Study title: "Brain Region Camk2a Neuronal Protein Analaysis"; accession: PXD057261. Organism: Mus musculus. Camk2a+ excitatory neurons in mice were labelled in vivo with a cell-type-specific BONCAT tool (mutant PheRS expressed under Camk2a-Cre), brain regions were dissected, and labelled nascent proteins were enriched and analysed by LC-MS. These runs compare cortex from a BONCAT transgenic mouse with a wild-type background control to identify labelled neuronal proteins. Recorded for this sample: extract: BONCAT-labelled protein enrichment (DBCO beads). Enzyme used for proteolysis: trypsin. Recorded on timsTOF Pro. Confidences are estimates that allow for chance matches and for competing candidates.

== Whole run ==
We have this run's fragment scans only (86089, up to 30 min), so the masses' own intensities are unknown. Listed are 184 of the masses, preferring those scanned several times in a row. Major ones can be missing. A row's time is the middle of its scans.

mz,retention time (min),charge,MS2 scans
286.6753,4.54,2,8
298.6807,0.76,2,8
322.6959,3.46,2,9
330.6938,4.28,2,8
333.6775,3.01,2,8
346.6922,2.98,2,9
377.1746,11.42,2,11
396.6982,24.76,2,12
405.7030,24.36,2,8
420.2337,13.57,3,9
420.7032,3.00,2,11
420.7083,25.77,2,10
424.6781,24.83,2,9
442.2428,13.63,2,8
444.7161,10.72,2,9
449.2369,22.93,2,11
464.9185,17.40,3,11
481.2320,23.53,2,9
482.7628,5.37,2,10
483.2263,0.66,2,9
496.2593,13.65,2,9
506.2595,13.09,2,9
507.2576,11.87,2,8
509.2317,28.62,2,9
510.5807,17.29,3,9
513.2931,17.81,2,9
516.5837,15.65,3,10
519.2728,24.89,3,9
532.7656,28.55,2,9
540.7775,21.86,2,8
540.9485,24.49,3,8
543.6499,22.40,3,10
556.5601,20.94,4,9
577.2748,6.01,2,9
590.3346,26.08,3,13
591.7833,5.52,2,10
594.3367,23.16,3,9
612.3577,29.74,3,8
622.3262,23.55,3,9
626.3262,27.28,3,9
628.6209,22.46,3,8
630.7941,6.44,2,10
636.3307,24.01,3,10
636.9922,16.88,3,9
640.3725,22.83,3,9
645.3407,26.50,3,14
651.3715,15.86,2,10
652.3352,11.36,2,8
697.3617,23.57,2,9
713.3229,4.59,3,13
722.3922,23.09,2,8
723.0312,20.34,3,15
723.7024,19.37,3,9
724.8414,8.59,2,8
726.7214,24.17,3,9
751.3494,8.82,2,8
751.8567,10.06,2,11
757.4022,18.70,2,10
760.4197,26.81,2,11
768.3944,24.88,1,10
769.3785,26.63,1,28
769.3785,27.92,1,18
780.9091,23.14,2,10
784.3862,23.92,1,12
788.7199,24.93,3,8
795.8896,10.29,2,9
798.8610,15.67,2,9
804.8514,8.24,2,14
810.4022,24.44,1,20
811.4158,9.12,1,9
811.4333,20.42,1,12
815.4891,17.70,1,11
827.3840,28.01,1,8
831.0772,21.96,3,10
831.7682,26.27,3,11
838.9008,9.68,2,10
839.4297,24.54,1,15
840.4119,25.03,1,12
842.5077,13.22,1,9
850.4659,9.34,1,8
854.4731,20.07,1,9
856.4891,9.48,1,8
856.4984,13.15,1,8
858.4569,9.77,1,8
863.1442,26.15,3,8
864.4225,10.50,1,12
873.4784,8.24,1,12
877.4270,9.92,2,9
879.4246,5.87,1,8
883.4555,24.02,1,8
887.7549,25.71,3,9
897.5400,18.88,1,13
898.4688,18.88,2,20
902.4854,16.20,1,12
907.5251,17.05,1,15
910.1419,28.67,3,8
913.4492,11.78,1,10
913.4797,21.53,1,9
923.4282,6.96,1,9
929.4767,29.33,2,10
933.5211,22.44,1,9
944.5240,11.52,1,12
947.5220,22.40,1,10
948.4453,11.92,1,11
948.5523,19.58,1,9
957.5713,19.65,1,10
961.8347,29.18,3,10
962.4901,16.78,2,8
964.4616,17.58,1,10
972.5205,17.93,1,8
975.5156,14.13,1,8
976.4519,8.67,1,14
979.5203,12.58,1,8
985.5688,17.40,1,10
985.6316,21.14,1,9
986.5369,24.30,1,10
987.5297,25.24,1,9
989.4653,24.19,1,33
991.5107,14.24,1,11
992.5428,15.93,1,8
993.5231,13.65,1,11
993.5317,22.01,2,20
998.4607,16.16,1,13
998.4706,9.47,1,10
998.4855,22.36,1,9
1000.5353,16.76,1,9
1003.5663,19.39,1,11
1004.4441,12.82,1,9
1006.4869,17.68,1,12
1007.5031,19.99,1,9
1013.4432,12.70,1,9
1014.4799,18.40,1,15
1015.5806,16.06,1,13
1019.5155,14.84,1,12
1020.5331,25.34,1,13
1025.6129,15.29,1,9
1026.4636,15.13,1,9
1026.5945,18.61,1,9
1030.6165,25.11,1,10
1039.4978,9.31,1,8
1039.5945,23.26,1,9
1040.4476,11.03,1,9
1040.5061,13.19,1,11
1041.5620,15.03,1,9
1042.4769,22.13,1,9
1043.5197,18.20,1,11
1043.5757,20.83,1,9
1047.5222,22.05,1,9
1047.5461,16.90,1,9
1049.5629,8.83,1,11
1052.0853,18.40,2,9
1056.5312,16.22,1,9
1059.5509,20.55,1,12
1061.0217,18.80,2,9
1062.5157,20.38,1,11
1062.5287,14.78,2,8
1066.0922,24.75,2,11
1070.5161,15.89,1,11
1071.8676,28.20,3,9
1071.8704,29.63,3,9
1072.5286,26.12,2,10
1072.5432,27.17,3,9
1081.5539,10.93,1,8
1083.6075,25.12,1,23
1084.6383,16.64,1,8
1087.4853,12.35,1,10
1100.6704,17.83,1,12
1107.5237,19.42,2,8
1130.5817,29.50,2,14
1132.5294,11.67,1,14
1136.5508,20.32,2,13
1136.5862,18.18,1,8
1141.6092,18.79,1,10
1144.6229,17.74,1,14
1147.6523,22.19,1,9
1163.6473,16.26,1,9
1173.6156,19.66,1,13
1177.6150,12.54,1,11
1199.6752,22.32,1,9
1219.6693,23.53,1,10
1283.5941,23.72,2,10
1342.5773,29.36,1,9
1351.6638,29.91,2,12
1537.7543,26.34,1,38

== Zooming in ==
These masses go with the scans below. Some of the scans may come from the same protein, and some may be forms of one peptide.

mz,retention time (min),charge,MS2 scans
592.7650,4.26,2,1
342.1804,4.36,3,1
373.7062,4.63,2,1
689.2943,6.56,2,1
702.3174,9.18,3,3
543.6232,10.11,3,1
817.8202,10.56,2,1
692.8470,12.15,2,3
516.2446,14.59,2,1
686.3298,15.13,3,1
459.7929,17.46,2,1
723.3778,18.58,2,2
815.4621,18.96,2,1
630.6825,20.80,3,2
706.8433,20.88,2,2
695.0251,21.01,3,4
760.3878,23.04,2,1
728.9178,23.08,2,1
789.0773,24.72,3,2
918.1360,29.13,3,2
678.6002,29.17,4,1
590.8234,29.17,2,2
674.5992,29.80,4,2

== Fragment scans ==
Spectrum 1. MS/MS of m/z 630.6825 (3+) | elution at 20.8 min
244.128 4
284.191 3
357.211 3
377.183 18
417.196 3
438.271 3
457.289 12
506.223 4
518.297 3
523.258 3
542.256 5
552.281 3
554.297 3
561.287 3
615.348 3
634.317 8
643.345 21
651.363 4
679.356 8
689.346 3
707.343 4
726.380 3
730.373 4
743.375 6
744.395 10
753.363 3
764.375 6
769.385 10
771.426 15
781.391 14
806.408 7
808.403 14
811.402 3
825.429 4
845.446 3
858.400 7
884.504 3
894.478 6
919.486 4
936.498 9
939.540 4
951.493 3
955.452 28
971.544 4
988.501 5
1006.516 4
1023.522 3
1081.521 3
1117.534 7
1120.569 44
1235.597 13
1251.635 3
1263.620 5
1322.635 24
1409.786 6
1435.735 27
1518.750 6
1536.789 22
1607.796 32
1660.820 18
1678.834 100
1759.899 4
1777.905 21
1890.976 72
Marked peaks:
y4 457.29
y6 +QW 771.43
y7 +I 884.50
y8 +S 971.54
y12 1409.79
b7 707.34
b8 +V 806.41
b9 +L 919.49
b10 +S 1006.52
b10-H2O 988.50
Candidate sequences:
1) [Gln->pyro-Glu]-QGPSKPEVLSIQWPGKR (highly likely, 90%)

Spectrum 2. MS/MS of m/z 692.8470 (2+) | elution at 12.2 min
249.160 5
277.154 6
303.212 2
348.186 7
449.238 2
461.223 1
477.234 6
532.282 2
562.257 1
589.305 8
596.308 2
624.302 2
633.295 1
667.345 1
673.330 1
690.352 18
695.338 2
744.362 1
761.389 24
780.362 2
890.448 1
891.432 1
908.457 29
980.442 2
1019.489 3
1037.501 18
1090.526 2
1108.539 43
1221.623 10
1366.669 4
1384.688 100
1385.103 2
Marked peaks:
y2 +RK 303.21
y4 +ND 532.28
y5 +G 589.31
y6 +T 690.35
y7 +A 761.39
y8 +F 908.46
y9 +E 1037.50
y10 +A 1108.54
y11 +L 1221.62
b2 +YL 277.15
b4 +AE 477.23
b5 +F 624.30
b6 +A 695.34
y6-NH3 673.33
y7-NH3 744.36
y8-H2O 890.45
y8-NH3 891.43
y9-H2O 1019.49
y10-H2O 1090.53
a2 249.16
a4 449.24
a5 596.31
a6 667.35
prec 1384.69
Candidate sequences:
1) YLAEFATGNDRK (almost certain, 99%)

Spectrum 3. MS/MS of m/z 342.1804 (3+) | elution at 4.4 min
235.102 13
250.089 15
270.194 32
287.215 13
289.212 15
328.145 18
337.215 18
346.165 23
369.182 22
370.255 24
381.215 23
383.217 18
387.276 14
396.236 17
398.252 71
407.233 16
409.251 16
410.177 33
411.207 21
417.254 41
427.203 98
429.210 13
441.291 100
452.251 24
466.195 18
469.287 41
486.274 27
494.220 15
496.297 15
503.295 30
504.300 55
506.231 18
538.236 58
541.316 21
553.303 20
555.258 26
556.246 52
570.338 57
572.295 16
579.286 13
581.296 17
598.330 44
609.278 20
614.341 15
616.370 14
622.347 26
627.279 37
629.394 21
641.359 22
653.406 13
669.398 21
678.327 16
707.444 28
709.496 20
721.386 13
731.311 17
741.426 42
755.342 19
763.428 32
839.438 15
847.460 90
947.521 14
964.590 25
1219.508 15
Marked peaks:
y3 +HDR 427.20
y4 +E 556.25
y5 +A 627.28
y6 +Q 755.34
b2 +RL 270.19
b3 +Q 398.25
b4 +A 469.29
b5 +E 598.33
y3-NH3 410.18
y4-H2O 538.24
y5-H2O 609.28
a3 370.26
a4 441.29
a5 570.34
Candidate sequences:
1) RLQAEHDR (almost certain, 99%)

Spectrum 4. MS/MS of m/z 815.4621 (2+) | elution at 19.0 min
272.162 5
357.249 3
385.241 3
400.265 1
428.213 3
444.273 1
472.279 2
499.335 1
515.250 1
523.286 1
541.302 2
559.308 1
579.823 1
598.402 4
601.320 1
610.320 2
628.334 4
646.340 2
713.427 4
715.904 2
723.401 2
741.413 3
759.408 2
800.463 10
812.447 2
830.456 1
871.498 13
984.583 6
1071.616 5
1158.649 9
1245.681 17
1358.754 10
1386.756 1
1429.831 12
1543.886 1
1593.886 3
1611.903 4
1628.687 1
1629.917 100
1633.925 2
Marked peaks:
y3 +RPK 400.27
y4 +V 499.34
y5 +V 598.40
y6 +D 713.43
y7 +S 800.46
y8 +A 871.50
y9 +L 984.58
y10 +S 1071.62
y11 +S 1158.65
y11++ 579.82
y12 +S 1245.68
y13 +I 1358.75
b3 +SLA 272.16
b4 +I 385.24
b5 +S 472.28
b6 +S 559.31
b7 +S 646.34
b9 +LA 830.46
b14 1386.76
b6-H2O 541.30
b7-H2O 628.33
b8-H2O 741.41
b9-H2O 812.45
a4 357.25
prec 1629.92
Candidate sequences:
1) SLAISSSLASDVVRPK (almost certain, 99%)

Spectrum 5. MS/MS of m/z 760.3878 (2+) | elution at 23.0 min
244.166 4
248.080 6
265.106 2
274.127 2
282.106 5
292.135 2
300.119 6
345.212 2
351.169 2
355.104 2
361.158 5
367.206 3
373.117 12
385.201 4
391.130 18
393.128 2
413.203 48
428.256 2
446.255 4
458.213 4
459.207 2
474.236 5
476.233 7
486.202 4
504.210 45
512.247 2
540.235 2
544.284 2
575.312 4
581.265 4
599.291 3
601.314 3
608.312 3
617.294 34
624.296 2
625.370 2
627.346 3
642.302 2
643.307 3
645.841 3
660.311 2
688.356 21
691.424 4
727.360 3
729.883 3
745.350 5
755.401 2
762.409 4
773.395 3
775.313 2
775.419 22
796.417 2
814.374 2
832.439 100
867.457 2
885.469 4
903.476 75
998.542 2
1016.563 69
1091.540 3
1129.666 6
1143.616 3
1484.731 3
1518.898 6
Marked peaks:
y2 +PK 244.17
y3 +T 345.21
y4 +T 446.26
y5 +E 575.31
y7 +SL 775.42
y8 +G 832.44
y9 +A 903.48
y10 +L 1016.56
y11 +I 1129.67
b3 +[Acetyl]-TSC[Carbamidomethyl] 391.13
b4 +I 504.21
b5 +L 617.29
b7 +AG 745.35
y4-H2O 428.26
y9-H2O 885.47
y10-H2O 998.54
b3-H2O 373.12
b4-H2O 486.20
b5-H2O 599.29
b8-H2O 814.37
SC[Carbamidomethyl]IL internal 474.24
Candidate sequences:
1) [Acetyl]-TSC[Carbamidomethyl]ILAGSLETTPK (almost certain, 99%)

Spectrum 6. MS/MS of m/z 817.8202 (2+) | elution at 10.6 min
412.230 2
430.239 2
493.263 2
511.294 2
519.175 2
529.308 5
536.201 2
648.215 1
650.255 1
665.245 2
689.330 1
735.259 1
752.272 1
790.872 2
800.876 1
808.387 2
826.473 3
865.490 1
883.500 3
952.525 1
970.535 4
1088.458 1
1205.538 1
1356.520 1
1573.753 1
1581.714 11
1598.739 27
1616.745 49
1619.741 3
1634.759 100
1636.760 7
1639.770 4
Marked peaks:
y12 1356.52
b5 650.26
Candidate sequences:
1) YDLEEC[Carbamidomethyl]TC[Carbamidomethyl]ASSDGK (about even, 60%)

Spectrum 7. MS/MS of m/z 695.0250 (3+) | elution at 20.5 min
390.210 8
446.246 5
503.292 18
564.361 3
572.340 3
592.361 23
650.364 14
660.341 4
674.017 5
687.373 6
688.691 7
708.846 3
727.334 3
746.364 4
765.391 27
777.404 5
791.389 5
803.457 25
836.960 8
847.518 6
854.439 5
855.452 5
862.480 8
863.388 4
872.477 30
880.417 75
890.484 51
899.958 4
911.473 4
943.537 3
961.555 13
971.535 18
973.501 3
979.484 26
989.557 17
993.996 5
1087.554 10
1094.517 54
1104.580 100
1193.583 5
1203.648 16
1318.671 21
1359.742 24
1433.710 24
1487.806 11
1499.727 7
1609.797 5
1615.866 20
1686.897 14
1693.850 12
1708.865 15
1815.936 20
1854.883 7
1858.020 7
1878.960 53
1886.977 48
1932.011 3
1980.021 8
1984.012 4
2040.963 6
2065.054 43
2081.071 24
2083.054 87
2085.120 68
Marked peaks:
y3 +NTR 390.21
y4 +I 503.29
y5 +F 650.36
y6 +D 765.39
y7 +D 880.42
y8 +V 979.48
y9 +D 1094.52
y10 +V 1193.58
y13++ +PNS 746.36
b6 592.36
b8 +PN 803.46
b9 +S 890.48
b10 +V 989.56
b11 +D 1104.58
b12 +V 1203.65
b13 +D 1318.67
b14 +D 1433.71
b16 +FI 1693.85
y7-NH3 863.39
b9-H2O 872.48
b10-H2O 971.54
b11-NH3 1087.55
b14-NH3++ 708.85
a6 564.36
a10 961.56
prec 2083.05
Candidate sequences:
1) PGLRPAPNSVDVDDFINTR (almost certain, 99%)

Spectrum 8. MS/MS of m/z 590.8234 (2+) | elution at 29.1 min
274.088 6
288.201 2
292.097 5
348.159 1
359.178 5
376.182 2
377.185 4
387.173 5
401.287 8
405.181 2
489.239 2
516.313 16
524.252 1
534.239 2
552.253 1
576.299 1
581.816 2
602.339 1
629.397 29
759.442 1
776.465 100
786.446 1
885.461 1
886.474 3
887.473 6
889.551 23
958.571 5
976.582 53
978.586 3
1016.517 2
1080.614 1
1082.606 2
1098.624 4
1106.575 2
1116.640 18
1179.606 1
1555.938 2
Marked peaks:
y2 +LR 288.20
y3 +I 401.29
y4 +D 516.31
y5 +L 629.40
y6 +F 776.47
y7 +I 889.55
y8 +S 976.58
b3 +GM[Oxidation]S 292.10
b4 +I 405.18
b5 +F 552.25
y6-NH3 759.44
y8-H2O 958.57
b3-H2O 274.09
b4-H2O 387.17
b5-H2O 534.24
a4 377.19
a5 524.25
prec-H2O++ 581.82
M[Oxidation]SI internal 348.16
Candidate sequences:
1) GM[Oxidation]SIFLDILR (almost certain, 99%)

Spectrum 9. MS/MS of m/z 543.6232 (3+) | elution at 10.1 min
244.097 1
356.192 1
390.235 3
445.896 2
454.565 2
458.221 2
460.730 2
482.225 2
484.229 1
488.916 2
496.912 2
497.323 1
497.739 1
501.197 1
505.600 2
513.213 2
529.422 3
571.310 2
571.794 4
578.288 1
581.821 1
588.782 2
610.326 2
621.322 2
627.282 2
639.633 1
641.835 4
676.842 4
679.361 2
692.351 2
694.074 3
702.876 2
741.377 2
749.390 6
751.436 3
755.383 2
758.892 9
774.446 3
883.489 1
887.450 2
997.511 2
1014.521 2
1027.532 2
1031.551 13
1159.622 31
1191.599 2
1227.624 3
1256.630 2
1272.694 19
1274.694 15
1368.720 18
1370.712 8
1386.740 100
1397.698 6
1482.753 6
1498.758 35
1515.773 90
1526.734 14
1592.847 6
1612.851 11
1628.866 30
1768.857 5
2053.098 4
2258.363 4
Marked peaks:
y3 +KDK 390.24
y6 +LRD 774.45
y8 +EQ 1031.55
y9 +Q 1159.62
y10 +L 1272.69
y11 +N 1386.74
y12 +E 1515.77
b12 1482.75
y8-NH3 1014.52
y9-H2O++ 571.31
y9-NH3++ 571.79
y11-H2O 1368.72
y12-NH3 1498.76
y12-H2O++ 749.39
prec 1628.87
NLQ internal 356.19
Candidate sequences:
1) IENLQEQLRDKDK (almost certain, 99%)

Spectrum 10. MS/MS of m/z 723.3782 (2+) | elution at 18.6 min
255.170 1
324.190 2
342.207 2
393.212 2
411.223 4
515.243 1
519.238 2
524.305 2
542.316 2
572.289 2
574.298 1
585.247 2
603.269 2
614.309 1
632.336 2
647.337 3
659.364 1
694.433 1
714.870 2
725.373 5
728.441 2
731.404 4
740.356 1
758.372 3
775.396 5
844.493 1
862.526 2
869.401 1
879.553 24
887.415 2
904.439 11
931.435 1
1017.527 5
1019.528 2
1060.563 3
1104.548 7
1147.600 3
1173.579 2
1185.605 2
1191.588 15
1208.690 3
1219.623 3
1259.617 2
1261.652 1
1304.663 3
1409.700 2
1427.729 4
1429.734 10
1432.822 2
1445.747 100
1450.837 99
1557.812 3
Marked peaks:
y4 519.24
y5 +K 647.34
y6 +Q 775.40
y7 +E 904.44
y8 +I 1017.53
y9 +S 1104.55
y10 +S 1191.59
y11 +I 1304.66
b2 +[Formyl]-II 255.17
b3 +S 342.21
b5 +SI 542.32
b10 1185.61
y6-NH3 758.37
y7-NH3 887.42
y10-H2O 1173.58
b3-H2O 324.19
b4-H2O 411.22
b5-H2O 524.31
prec-NH3++ 714.87
prec 1445.75
EQKE internal 515.24
Candidate sequences:
1) [Formyl]-IISSIEQKEENK (highly likely, 85%)

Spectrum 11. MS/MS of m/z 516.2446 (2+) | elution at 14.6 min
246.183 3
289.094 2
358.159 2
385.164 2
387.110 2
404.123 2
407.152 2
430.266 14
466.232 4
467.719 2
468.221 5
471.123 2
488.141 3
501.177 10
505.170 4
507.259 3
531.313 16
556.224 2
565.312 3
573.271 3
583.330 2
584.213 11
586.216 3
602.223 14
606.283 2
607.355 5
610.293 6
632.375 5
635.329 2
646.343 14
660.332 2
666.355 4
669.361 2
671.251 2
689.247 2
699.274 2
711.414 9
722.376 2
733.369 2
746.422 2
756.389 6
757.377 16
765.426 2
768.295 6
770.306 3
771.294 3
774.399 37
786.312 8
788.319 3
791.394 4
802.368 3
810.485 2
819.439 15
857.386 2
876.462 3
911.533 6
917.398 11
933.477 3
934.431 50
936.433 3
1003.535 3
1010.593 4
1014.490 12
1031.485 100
Marked peaks:
y2 +VK 246.18
y4 +PS 430.27
y5 +T 531.31
y6 +D 646.34
y7 +Q 774.40
y8 +C[Carbamidomethyl] 934.43
y8++ 467.72
b4 501.18
b5 +T 602.22
b6 +P 699.27
b7 +S 786.31
y7-H2O 756.39
y7-NH3 757.38
y8-NH3 917.40
b5-H2O 584.21
b7-H2O 768.30
a3 358.16
prec 1031.49
C[Carbamidomethyl]QD internal 404.12
C[Carbamidomethyl]QDT internal 505.17
Candidate sequences:
1) PC[Carbamidomethyl]QDTPSVK (almost certain, 99%)

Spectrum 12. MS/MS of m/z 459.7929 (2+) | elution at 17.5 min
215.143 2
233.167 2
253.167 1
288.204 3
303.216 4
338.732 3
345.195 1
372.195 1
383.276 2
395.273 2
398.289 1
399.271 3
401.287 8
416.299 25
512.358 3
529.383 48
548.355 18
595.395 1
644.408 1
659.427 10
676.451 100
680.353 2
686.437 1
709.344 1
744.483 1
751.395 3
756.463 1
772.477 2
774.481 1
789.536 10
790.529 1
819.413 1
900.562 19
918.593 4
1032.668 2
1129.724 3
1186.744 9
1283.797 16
Marked peaks:
y2 +RK 303.22
y3 +L 416.30
y4 +L 529.38
y5 +F 676.45
y5++ 338.73
y6 +L 789.54
y6++ 395.27
b6 772.48
y3-H2O 398.29
y3-NH3 399.27
y4-NH3 512.36
y5-NH3 659.43
b3-H2O 372.20
a2 215.14
a6 744.48
LLR internal 383.28
Candidate sequences:
1) ELFLLRK (almost certain, 99%)

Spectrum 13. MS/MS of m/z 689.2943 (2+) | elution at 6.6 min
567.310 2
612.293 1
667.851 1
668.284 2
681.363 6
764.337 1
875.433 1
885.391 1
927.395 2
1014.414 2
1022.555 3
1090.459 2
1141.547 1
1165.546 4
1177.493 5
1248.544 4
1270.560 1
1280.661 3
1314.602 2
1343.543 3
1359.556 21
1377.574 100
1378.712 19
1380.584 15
Marked peaks:
y6 764.34
y7 +Y 927.40
y8 +Y 1090.46
y9 +S 1177.49
y10 +A 1248.54
b8 1014.41
prec 1377.57
Candidate sequences:
1) EASYYRDEC[Carbamidomethyl]GK (highly likely, 90%)

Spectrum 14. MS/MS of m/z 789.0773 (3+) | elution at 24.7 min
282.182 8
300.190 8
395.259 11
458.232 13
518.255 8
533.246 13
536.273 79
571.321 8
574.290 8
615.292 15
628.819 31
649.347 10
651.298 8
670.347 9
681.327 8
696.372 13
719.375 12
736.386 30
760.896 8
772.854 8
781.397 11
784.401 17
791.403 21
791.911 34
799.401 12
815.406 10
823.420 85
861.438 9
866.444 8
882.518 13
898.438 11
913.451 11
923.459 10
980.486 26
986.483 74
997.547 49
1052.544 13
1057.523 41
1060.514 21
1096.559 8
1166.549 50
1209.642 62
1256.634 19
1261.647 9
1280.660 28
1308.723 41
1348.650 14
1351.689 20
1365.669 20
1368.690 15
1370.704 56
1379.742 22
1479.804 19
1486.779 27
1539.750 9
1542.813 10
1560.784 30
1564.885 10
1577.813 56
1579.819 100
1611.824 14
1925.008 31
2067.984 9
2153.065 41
Marked peaks:
y4 536.27
y5 +I 649.35
y6 +S 736.39
y7 +S 823.42
y8 +Y 986.48
y9 +A 1057.52
y12 +PDV 1368.69
y16++ 913.45
y19 +VDL 2153.07
b8 882.52
b9 +D 997.55
b11 +PD 1209.64
b12 +V 1308.72
b13 +A 1379.74
b14 +Y 1542.81
b15++ +S 815.41
y4-H2O 518.26
y6-NH3 719.38
b15-H2O 1611.82
Candidate sequences:
1) LVVDLKDVDPDVAYSSIPYEK (almost certain, 99%)
Likely interfering peptide: VLSIGEGGFWEGTVK [z=2] - b3 300.19, y7 866.44, y8 923.46, y9 980.49, y11 1166.55

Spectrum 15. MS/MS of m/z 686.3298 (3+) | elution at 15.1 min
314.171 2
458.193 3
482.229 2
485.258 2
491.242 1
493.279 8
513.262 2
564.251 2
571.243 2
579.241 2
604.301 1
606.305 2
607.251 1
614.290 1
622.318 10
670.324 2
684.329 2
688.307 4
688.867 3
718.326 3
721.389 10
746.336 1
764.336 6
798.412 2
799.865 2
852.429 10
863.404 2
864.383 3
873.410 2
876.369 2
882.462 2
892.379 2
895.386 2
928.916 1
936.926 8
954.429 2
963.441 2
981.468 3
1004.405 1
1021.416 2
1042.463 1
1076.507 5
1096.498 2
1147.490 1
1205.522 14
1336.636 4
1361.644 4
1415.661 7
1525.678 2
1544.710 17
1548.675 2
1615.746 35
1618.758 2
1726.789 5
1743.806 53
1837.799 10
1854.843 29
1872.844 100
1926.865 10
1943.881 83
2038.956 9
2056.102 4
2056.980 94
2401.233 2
Marked peaks:
y4 493.28
y5 +E 622.32
y6 +V 721.39
y7 +M 852.43
y8 +E 981.47
y8++ 491.24
y9 +D 1096.50
y11 +RY 1415.66
y12 +E 1544.71
y13 +A 1615.75
y14 +Q 1743.81
y15 +E 1872.84
y15++ 936.93
y16 +A 1943.88
b3 +LAE 314.17
b5 +QA 513.26
b7 +ER 798.41
b9 +YD 1076.51
b10 +E 1205.52
b12++ +MV 718.33
y5-H2O 604.30
y8-H2O++ 482.23
y12-NH3++ 764.34
y13-NH3++ 799.87
y14-NH3 1726.79
y14-H2O++ 863.40
y15-H2O 1854.84
y16-NH3 1926.87
y16-H2O++ 963.44
Candidate sequences:
1) LAEQAERYDEMVESMKK (almost certain, 99%)

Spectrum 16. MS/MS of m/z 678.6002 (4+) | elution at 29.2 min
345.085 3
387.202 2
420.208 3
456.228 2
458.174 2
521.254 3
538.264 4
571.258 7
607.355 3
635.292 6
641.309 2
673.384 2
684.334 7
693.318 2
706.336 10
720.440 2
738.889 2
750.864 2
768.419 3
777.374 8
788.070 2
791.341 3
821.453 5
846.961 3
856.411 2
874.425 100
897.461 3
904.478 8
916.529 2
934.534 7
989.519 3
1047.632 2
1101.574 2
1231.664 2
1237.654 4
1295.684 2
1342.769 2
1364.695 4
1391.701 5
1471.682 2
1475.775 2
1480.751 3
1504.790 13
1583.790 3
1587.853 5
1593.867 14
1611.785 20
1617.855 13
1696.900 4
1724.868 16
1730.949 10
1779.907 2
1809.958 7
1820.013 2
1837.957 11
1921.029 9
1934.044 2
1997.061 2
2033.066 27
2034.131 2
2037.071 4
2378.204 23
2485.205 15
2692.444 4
Marked peaks: none made
Candidate sequences: no reliable match

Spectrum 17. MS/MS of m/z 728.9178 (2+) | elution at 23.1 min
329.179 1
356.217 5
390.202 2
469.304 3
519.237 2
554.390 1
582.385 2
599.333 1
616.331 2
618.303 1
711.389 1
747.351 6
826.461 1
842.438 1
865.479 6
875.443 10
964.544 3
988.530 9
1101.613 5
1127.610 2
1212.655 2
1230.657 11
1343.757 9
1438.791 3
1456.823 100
Marked peaks:
y3 +NEK 390.20
y4 +E 519.24
y5 +V 618.30
y6 +E 747.35
y7 +K 875.44
y8 +L 988.53
y9 +I 1101.61
y10 +E 1230.66
y11 +L 1343.76
b3 +LLE 356.22
b4 +I 469.30
b5 +L 582.39
y10-H2O 1212.66
a5 554.39
prec 1456.82
Candidate sequences:
1) LLEILKEVENEK (almost certain, 99%)

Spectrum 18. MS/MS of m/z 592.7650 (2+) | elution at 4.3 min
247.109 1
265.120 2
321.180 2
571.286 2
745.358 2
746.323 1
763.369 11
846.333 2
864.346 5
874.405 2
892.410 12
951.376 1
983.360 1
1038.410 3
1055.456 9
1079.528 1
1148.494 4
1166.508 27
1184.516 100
Marked peaks:
y3 +SSK 321.18
y8 763.37
y9 +E 892.41
b8 864.35
b9 +S 951.38
b10 +S 1038.41
y8-H2O 745.36
y9-H2O 874.41
b8-H2O 846.33
a2 265.12
prec 1184.52
Candidate sequences:
1) EYEGGRGDSSK (almost certain, 99%)

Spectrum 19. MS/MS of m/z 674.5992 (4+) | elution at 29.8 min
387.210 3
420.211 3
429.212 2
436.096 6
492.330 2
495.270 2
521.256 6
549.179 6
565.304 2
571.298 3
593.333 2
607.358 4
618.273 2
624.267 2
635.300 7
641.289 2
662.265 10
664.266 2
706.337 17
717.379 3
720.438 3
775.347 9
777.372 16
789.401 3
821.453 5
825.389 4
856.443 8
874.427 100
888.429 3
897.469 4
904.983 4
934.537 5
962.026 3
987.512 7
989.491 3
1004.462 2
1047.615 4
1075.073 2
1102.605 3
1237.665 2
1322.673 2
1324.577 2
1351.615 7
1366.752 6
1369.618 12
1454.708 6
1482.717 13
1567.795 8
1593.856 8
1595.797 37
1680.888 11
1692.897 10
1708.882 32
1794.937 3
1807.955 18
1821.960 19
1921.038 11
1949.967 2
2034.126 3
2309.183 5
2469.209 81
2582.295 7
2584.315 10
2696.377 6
Marked peaks:
y4 420.21
y5 +T 521.26
y6 +N 635.30
y7 +A 706.34
y8 +A 777.37
y9 +P 874.43
y10 +I 987.51
y12 +HL 1237.67
y15 +LDK 1593.86
y17 +DV 1807.96
y18 +L 1921.04
y19 +I 2034.13
y20++ +D 1075.07
y21 +C[Carbamidomethyl] 2309.18
y22 +C[Carbamidomethyl] 2469.21
y23 +I 2582.30
b3 +LIC[Carbamidomethyl] 387.21
b5 +C[Carbamidomethyl]D 662.27
b6 +I 775.35
b7 +L 888.43
b13 1595.80
b14 +L 1708.88
b15 +I 1821.96
y6-NH3 618.27
b13-H2O++ 789.40
a13 1567.80
a14 1680.89
C[Carbamidomethyl]C[Carbamidomethyl]D internal 436.10
KHLI internal 492.33
IC[Carbamidomethyl]C[Carbamidomethyl]D internal 549.18
Candidate sequences:
1) LIC[Carbamidomethyl]C[Carbamidomethyl]DILDVLDKHLIPAANTGESK (almost certain, 99%)

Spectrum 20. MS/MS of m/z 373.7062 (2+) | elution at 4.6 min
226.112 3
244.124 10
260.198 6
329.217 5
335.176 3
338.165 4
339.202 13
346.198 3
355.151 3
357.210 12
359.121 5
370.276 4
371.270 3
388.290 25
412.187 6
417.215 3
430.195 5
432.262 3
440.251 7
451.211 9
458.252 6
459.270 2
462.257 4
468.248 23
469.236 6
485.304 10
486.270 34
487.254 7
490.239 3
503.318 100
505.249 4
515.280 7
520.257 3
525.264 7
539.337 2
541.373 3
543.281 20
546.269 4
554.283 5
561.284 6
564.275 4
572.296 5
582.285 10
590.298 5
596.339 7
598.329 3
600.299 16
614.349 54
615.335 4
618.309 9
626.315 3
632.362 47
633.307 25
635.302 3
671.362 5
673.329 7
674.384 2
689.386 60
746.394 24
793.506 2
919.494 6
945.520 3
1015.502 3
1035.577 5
Marked peaks:
y2 +LK 260.20
y3 +K 388.29
y4 +D 503.32
y5 +E 632.36
y6 +G 689.39
b4 359.12
b6 +KL 600.30
y3-NH3 371.27
y4-H2O 485.30
y5-H2O 614.35
y5-NH3 615.34
y6-H2O 671.36
b6-H2O 582.29
GEDK internal 430.20
Candidate sequences:
1) GGEDKLK (almost certain, 99%)

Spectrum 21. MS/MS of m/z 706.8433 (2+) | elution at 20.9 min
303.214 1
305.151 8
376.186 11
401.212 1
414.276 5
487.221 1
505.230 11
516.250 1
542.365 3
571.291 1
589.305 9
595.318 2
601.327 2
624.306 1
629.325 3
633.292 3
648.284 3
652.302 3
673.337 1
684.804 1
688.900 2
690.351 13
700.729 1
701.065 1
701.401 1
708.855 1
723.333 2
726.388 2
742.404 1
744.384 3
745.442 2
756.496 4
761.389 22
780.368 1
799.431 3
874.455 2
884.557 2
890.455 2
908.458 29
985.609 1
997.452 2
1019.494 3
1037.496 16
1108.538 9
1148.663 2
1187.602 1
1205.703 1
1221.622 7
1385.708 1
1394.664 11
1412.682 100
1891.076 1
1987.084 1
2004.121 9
Relative to scan 2, this peptide measures about 27.99 Da heavier. Shared peaks include scan 2's y2, y5, y6, y7, y8, y9, y10 and y11. Moved by the same mass: scan 2's b2 to 305.15, b4 to 505.23, b5 to 652.30, b6 to 723.33.
Marked peaks:
y2 +RK 303.21
y5 +GND 589.31
y6 +T 690.35
y7 +A 761.39
y8 +F 908.46
y9 +E 1037.50
y10 +A 1108.54
y11 +L 1221.62
b2 +[Formyl]-YL 305.15
b3 +A 376.19
b4 +E 505.23
b5 +F 652.30
b6 +A 723.33
y3-NH3 401.21
y5-H2O 571.29
y8-H2O 890.46
y9-H2O 1019.49
b4-H2O 487.22
a5 624.31
prec 1412.68
Candidate sequences:
1) [Formyl]-YLAEFATGNDRK (highly likely, 90%)

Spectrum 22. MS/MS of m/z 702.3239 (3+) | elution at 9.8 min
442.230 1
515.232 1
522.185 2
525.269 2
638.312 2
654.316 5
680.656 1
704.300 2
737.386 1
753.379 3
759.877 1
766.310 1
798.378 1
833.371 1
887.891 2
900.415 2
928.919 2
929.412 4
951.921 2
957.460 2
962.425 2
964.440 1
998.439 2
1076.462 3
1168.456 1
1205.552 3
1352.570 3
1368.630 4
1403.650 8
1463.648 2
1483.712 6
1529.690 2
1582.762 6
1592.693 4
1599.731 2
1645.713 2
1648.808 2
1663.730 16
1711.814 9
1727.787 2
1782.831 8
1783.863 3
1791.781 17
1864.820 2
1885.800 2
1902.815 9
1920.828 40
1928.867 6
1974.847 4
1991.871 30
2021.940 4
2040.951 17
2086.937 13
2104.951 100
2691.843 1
Compared with scan 15, this peptide measures about 47.98 Da heavier. Shifted by that mass, divided by the ion's charge: scan 15's y7 to 900.42, y8++ to 515.23, y11 to 1463.65, y12 to 1592.69, y13 to 1663.73.
Marked peaks:
y4 525.27
y5 +E 654.32
y6 +V 753.38
y7 +M[Oxidation] 900.42
y8++ +E 515.23
y11 +RYD 1463.65
y12 +E 1592.69
y13 +A 1663.73
y14 +Q 1791.78
y15 +E 1920.83
y16 +A 1991.87
b4 442.23
b10 1205.55
b11 +M[Oxidation] 1352.57
y13-CH4SO 1599.73
y13-H2O 1645.71
y14-CH4SO 1727.79
y14-NH3++ 887.89
y15-H2O 1902.82
y15-H2O++ 951.92
y16-NH3 1974.85
prec 2104.95
Candidate sequences:
1) LAEQAERYDEM[Oxidation]VESM[Dioxidation]KK (highly likely, 85%)

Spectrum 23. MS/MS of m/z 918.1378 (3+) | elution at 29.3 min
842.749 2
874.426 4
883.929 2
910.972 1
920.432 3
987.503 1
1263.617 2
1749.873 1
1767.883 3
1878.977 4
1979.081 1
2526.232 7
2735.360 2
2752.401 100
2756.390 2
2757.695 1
Marked peaks:
y9 874.43
y10 +I 987.50
y22 2526.23
y22++ 1263.62
y22+++ 842.75
b15 1878.98
prec 2752.40
Candidate sequences:
1) LIC[Carbamidomethyl]C[Carbamidomethyl]DILDVLDKH[Carbamidomethyl]LIPAANTGESK (less likely, 35%)

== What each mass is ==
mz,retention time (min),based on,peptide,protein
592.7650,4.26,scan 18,EYEGGRGDSSK,Ssrp1
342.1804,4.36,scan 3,RLQAEHDR,Erc2
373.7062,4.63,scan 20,GGEDKLK,Ywhae
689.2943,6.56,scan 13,EASYYRDEC[Carbamidomethyl]GK,Erc2
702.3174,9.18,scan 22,LAEQAERYDEM[Oxidation]VESM[Dioxidation]KK,Ywhae
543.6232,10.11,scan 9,IENLQEQLRDKDK,Erc2
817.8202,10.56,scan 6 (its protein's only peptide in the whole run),YDLEEC[Carbamidomethyl]TC[Carbamidomethyl]ASSDGK (uncertain),"Adam10, if the peptide is right (rests on one peptide)"
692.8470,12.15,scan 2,YLAEFATGNDRK,Ywhae
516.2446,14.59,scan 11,PC[Carbamidomethyl]QDTPSVK,Lta4h
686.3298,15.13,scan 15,LAEQAERYDEMVESMKK,Ywhae
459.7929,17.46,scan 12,ELFLLRK,Erc2 (or a close relative)
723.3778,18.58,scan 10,[Formyl]-IISSIEQKEENK,Ywhae
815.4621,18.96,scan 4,SLAISSSLASDVVRPK,Mlip
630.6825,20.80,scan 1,[Gln->pyro-Glu]-QGPSKPEVLSIQWPGKR,Necab1
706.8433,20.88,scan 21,[Formyl]-YLAEFATGNDRK,Ywhae
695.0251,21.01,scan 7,PGLRPAPNSVDVDDFINTR,Cdh11
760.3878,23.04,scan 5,[Acetyl]-TSC[Carbamidomethyl]ILAGSLETTPK,Mlip
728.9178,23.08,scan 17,LLEILKEVENEK,Erc2 (or a close relative)
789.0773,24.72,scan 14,LVVDLKDVDPDVAYSSIPYEK,Lta4h
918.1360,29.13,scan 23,LIC[Carbamidomethyl]C[Carbamidomethyl]DILDVLDKH[Carbamidomethyl]LIPAANTGESK (only a guess),"Ywhae, if the peptide is right"
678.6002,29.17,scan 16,unknown,-
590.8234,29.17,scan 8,GM[Oxidation]SIFLDILR,Necab1
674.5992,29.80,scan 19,LIC[Carbamidomethyl]C[Carbamidomethyl]DILDVLDKHLIPAANTGESK,Ywhae

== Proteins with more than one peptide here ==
- Scans 1 and 8: 2 peptides of N-terminal EF-hand calcium-binding protein 1 (Necab1, Q8BG18). These scans cover residues 27-36 and 166-182 of its 352 residues.
- Scans 2, 10, 15, 19, 20, 21 and 22: 5 peptides of 14-3-3 protein epsilon (Ywhae, P62259). These scans cover residues 13-29, 62-80, 95-118 and 131-142 of its 255 residues. Scan 23 may belong here too.
- Scans 3, 9, 12, 13 and 17: 5 peptides of ERC protein 2 (Erc2, Q6PH08). These scans cover residues 265-272, 276-282, 548-560, 711-721 and 729-740 of its 957 residues. 2 of the peptides could also come from a close relative.
- Scans 4 and 5: 2 peptides of Muscular LMNA-interacting protein (Mlip, Q5FW52). These scans cover residues 2-15 and 157-172 of its 967 residues.
- Scans 11 and 14: 2 peptides of Leukotriene A-4 hydrolase (Lta4h, P24527). These scans cover residues 146-154 and 366-386 of its 611 residues.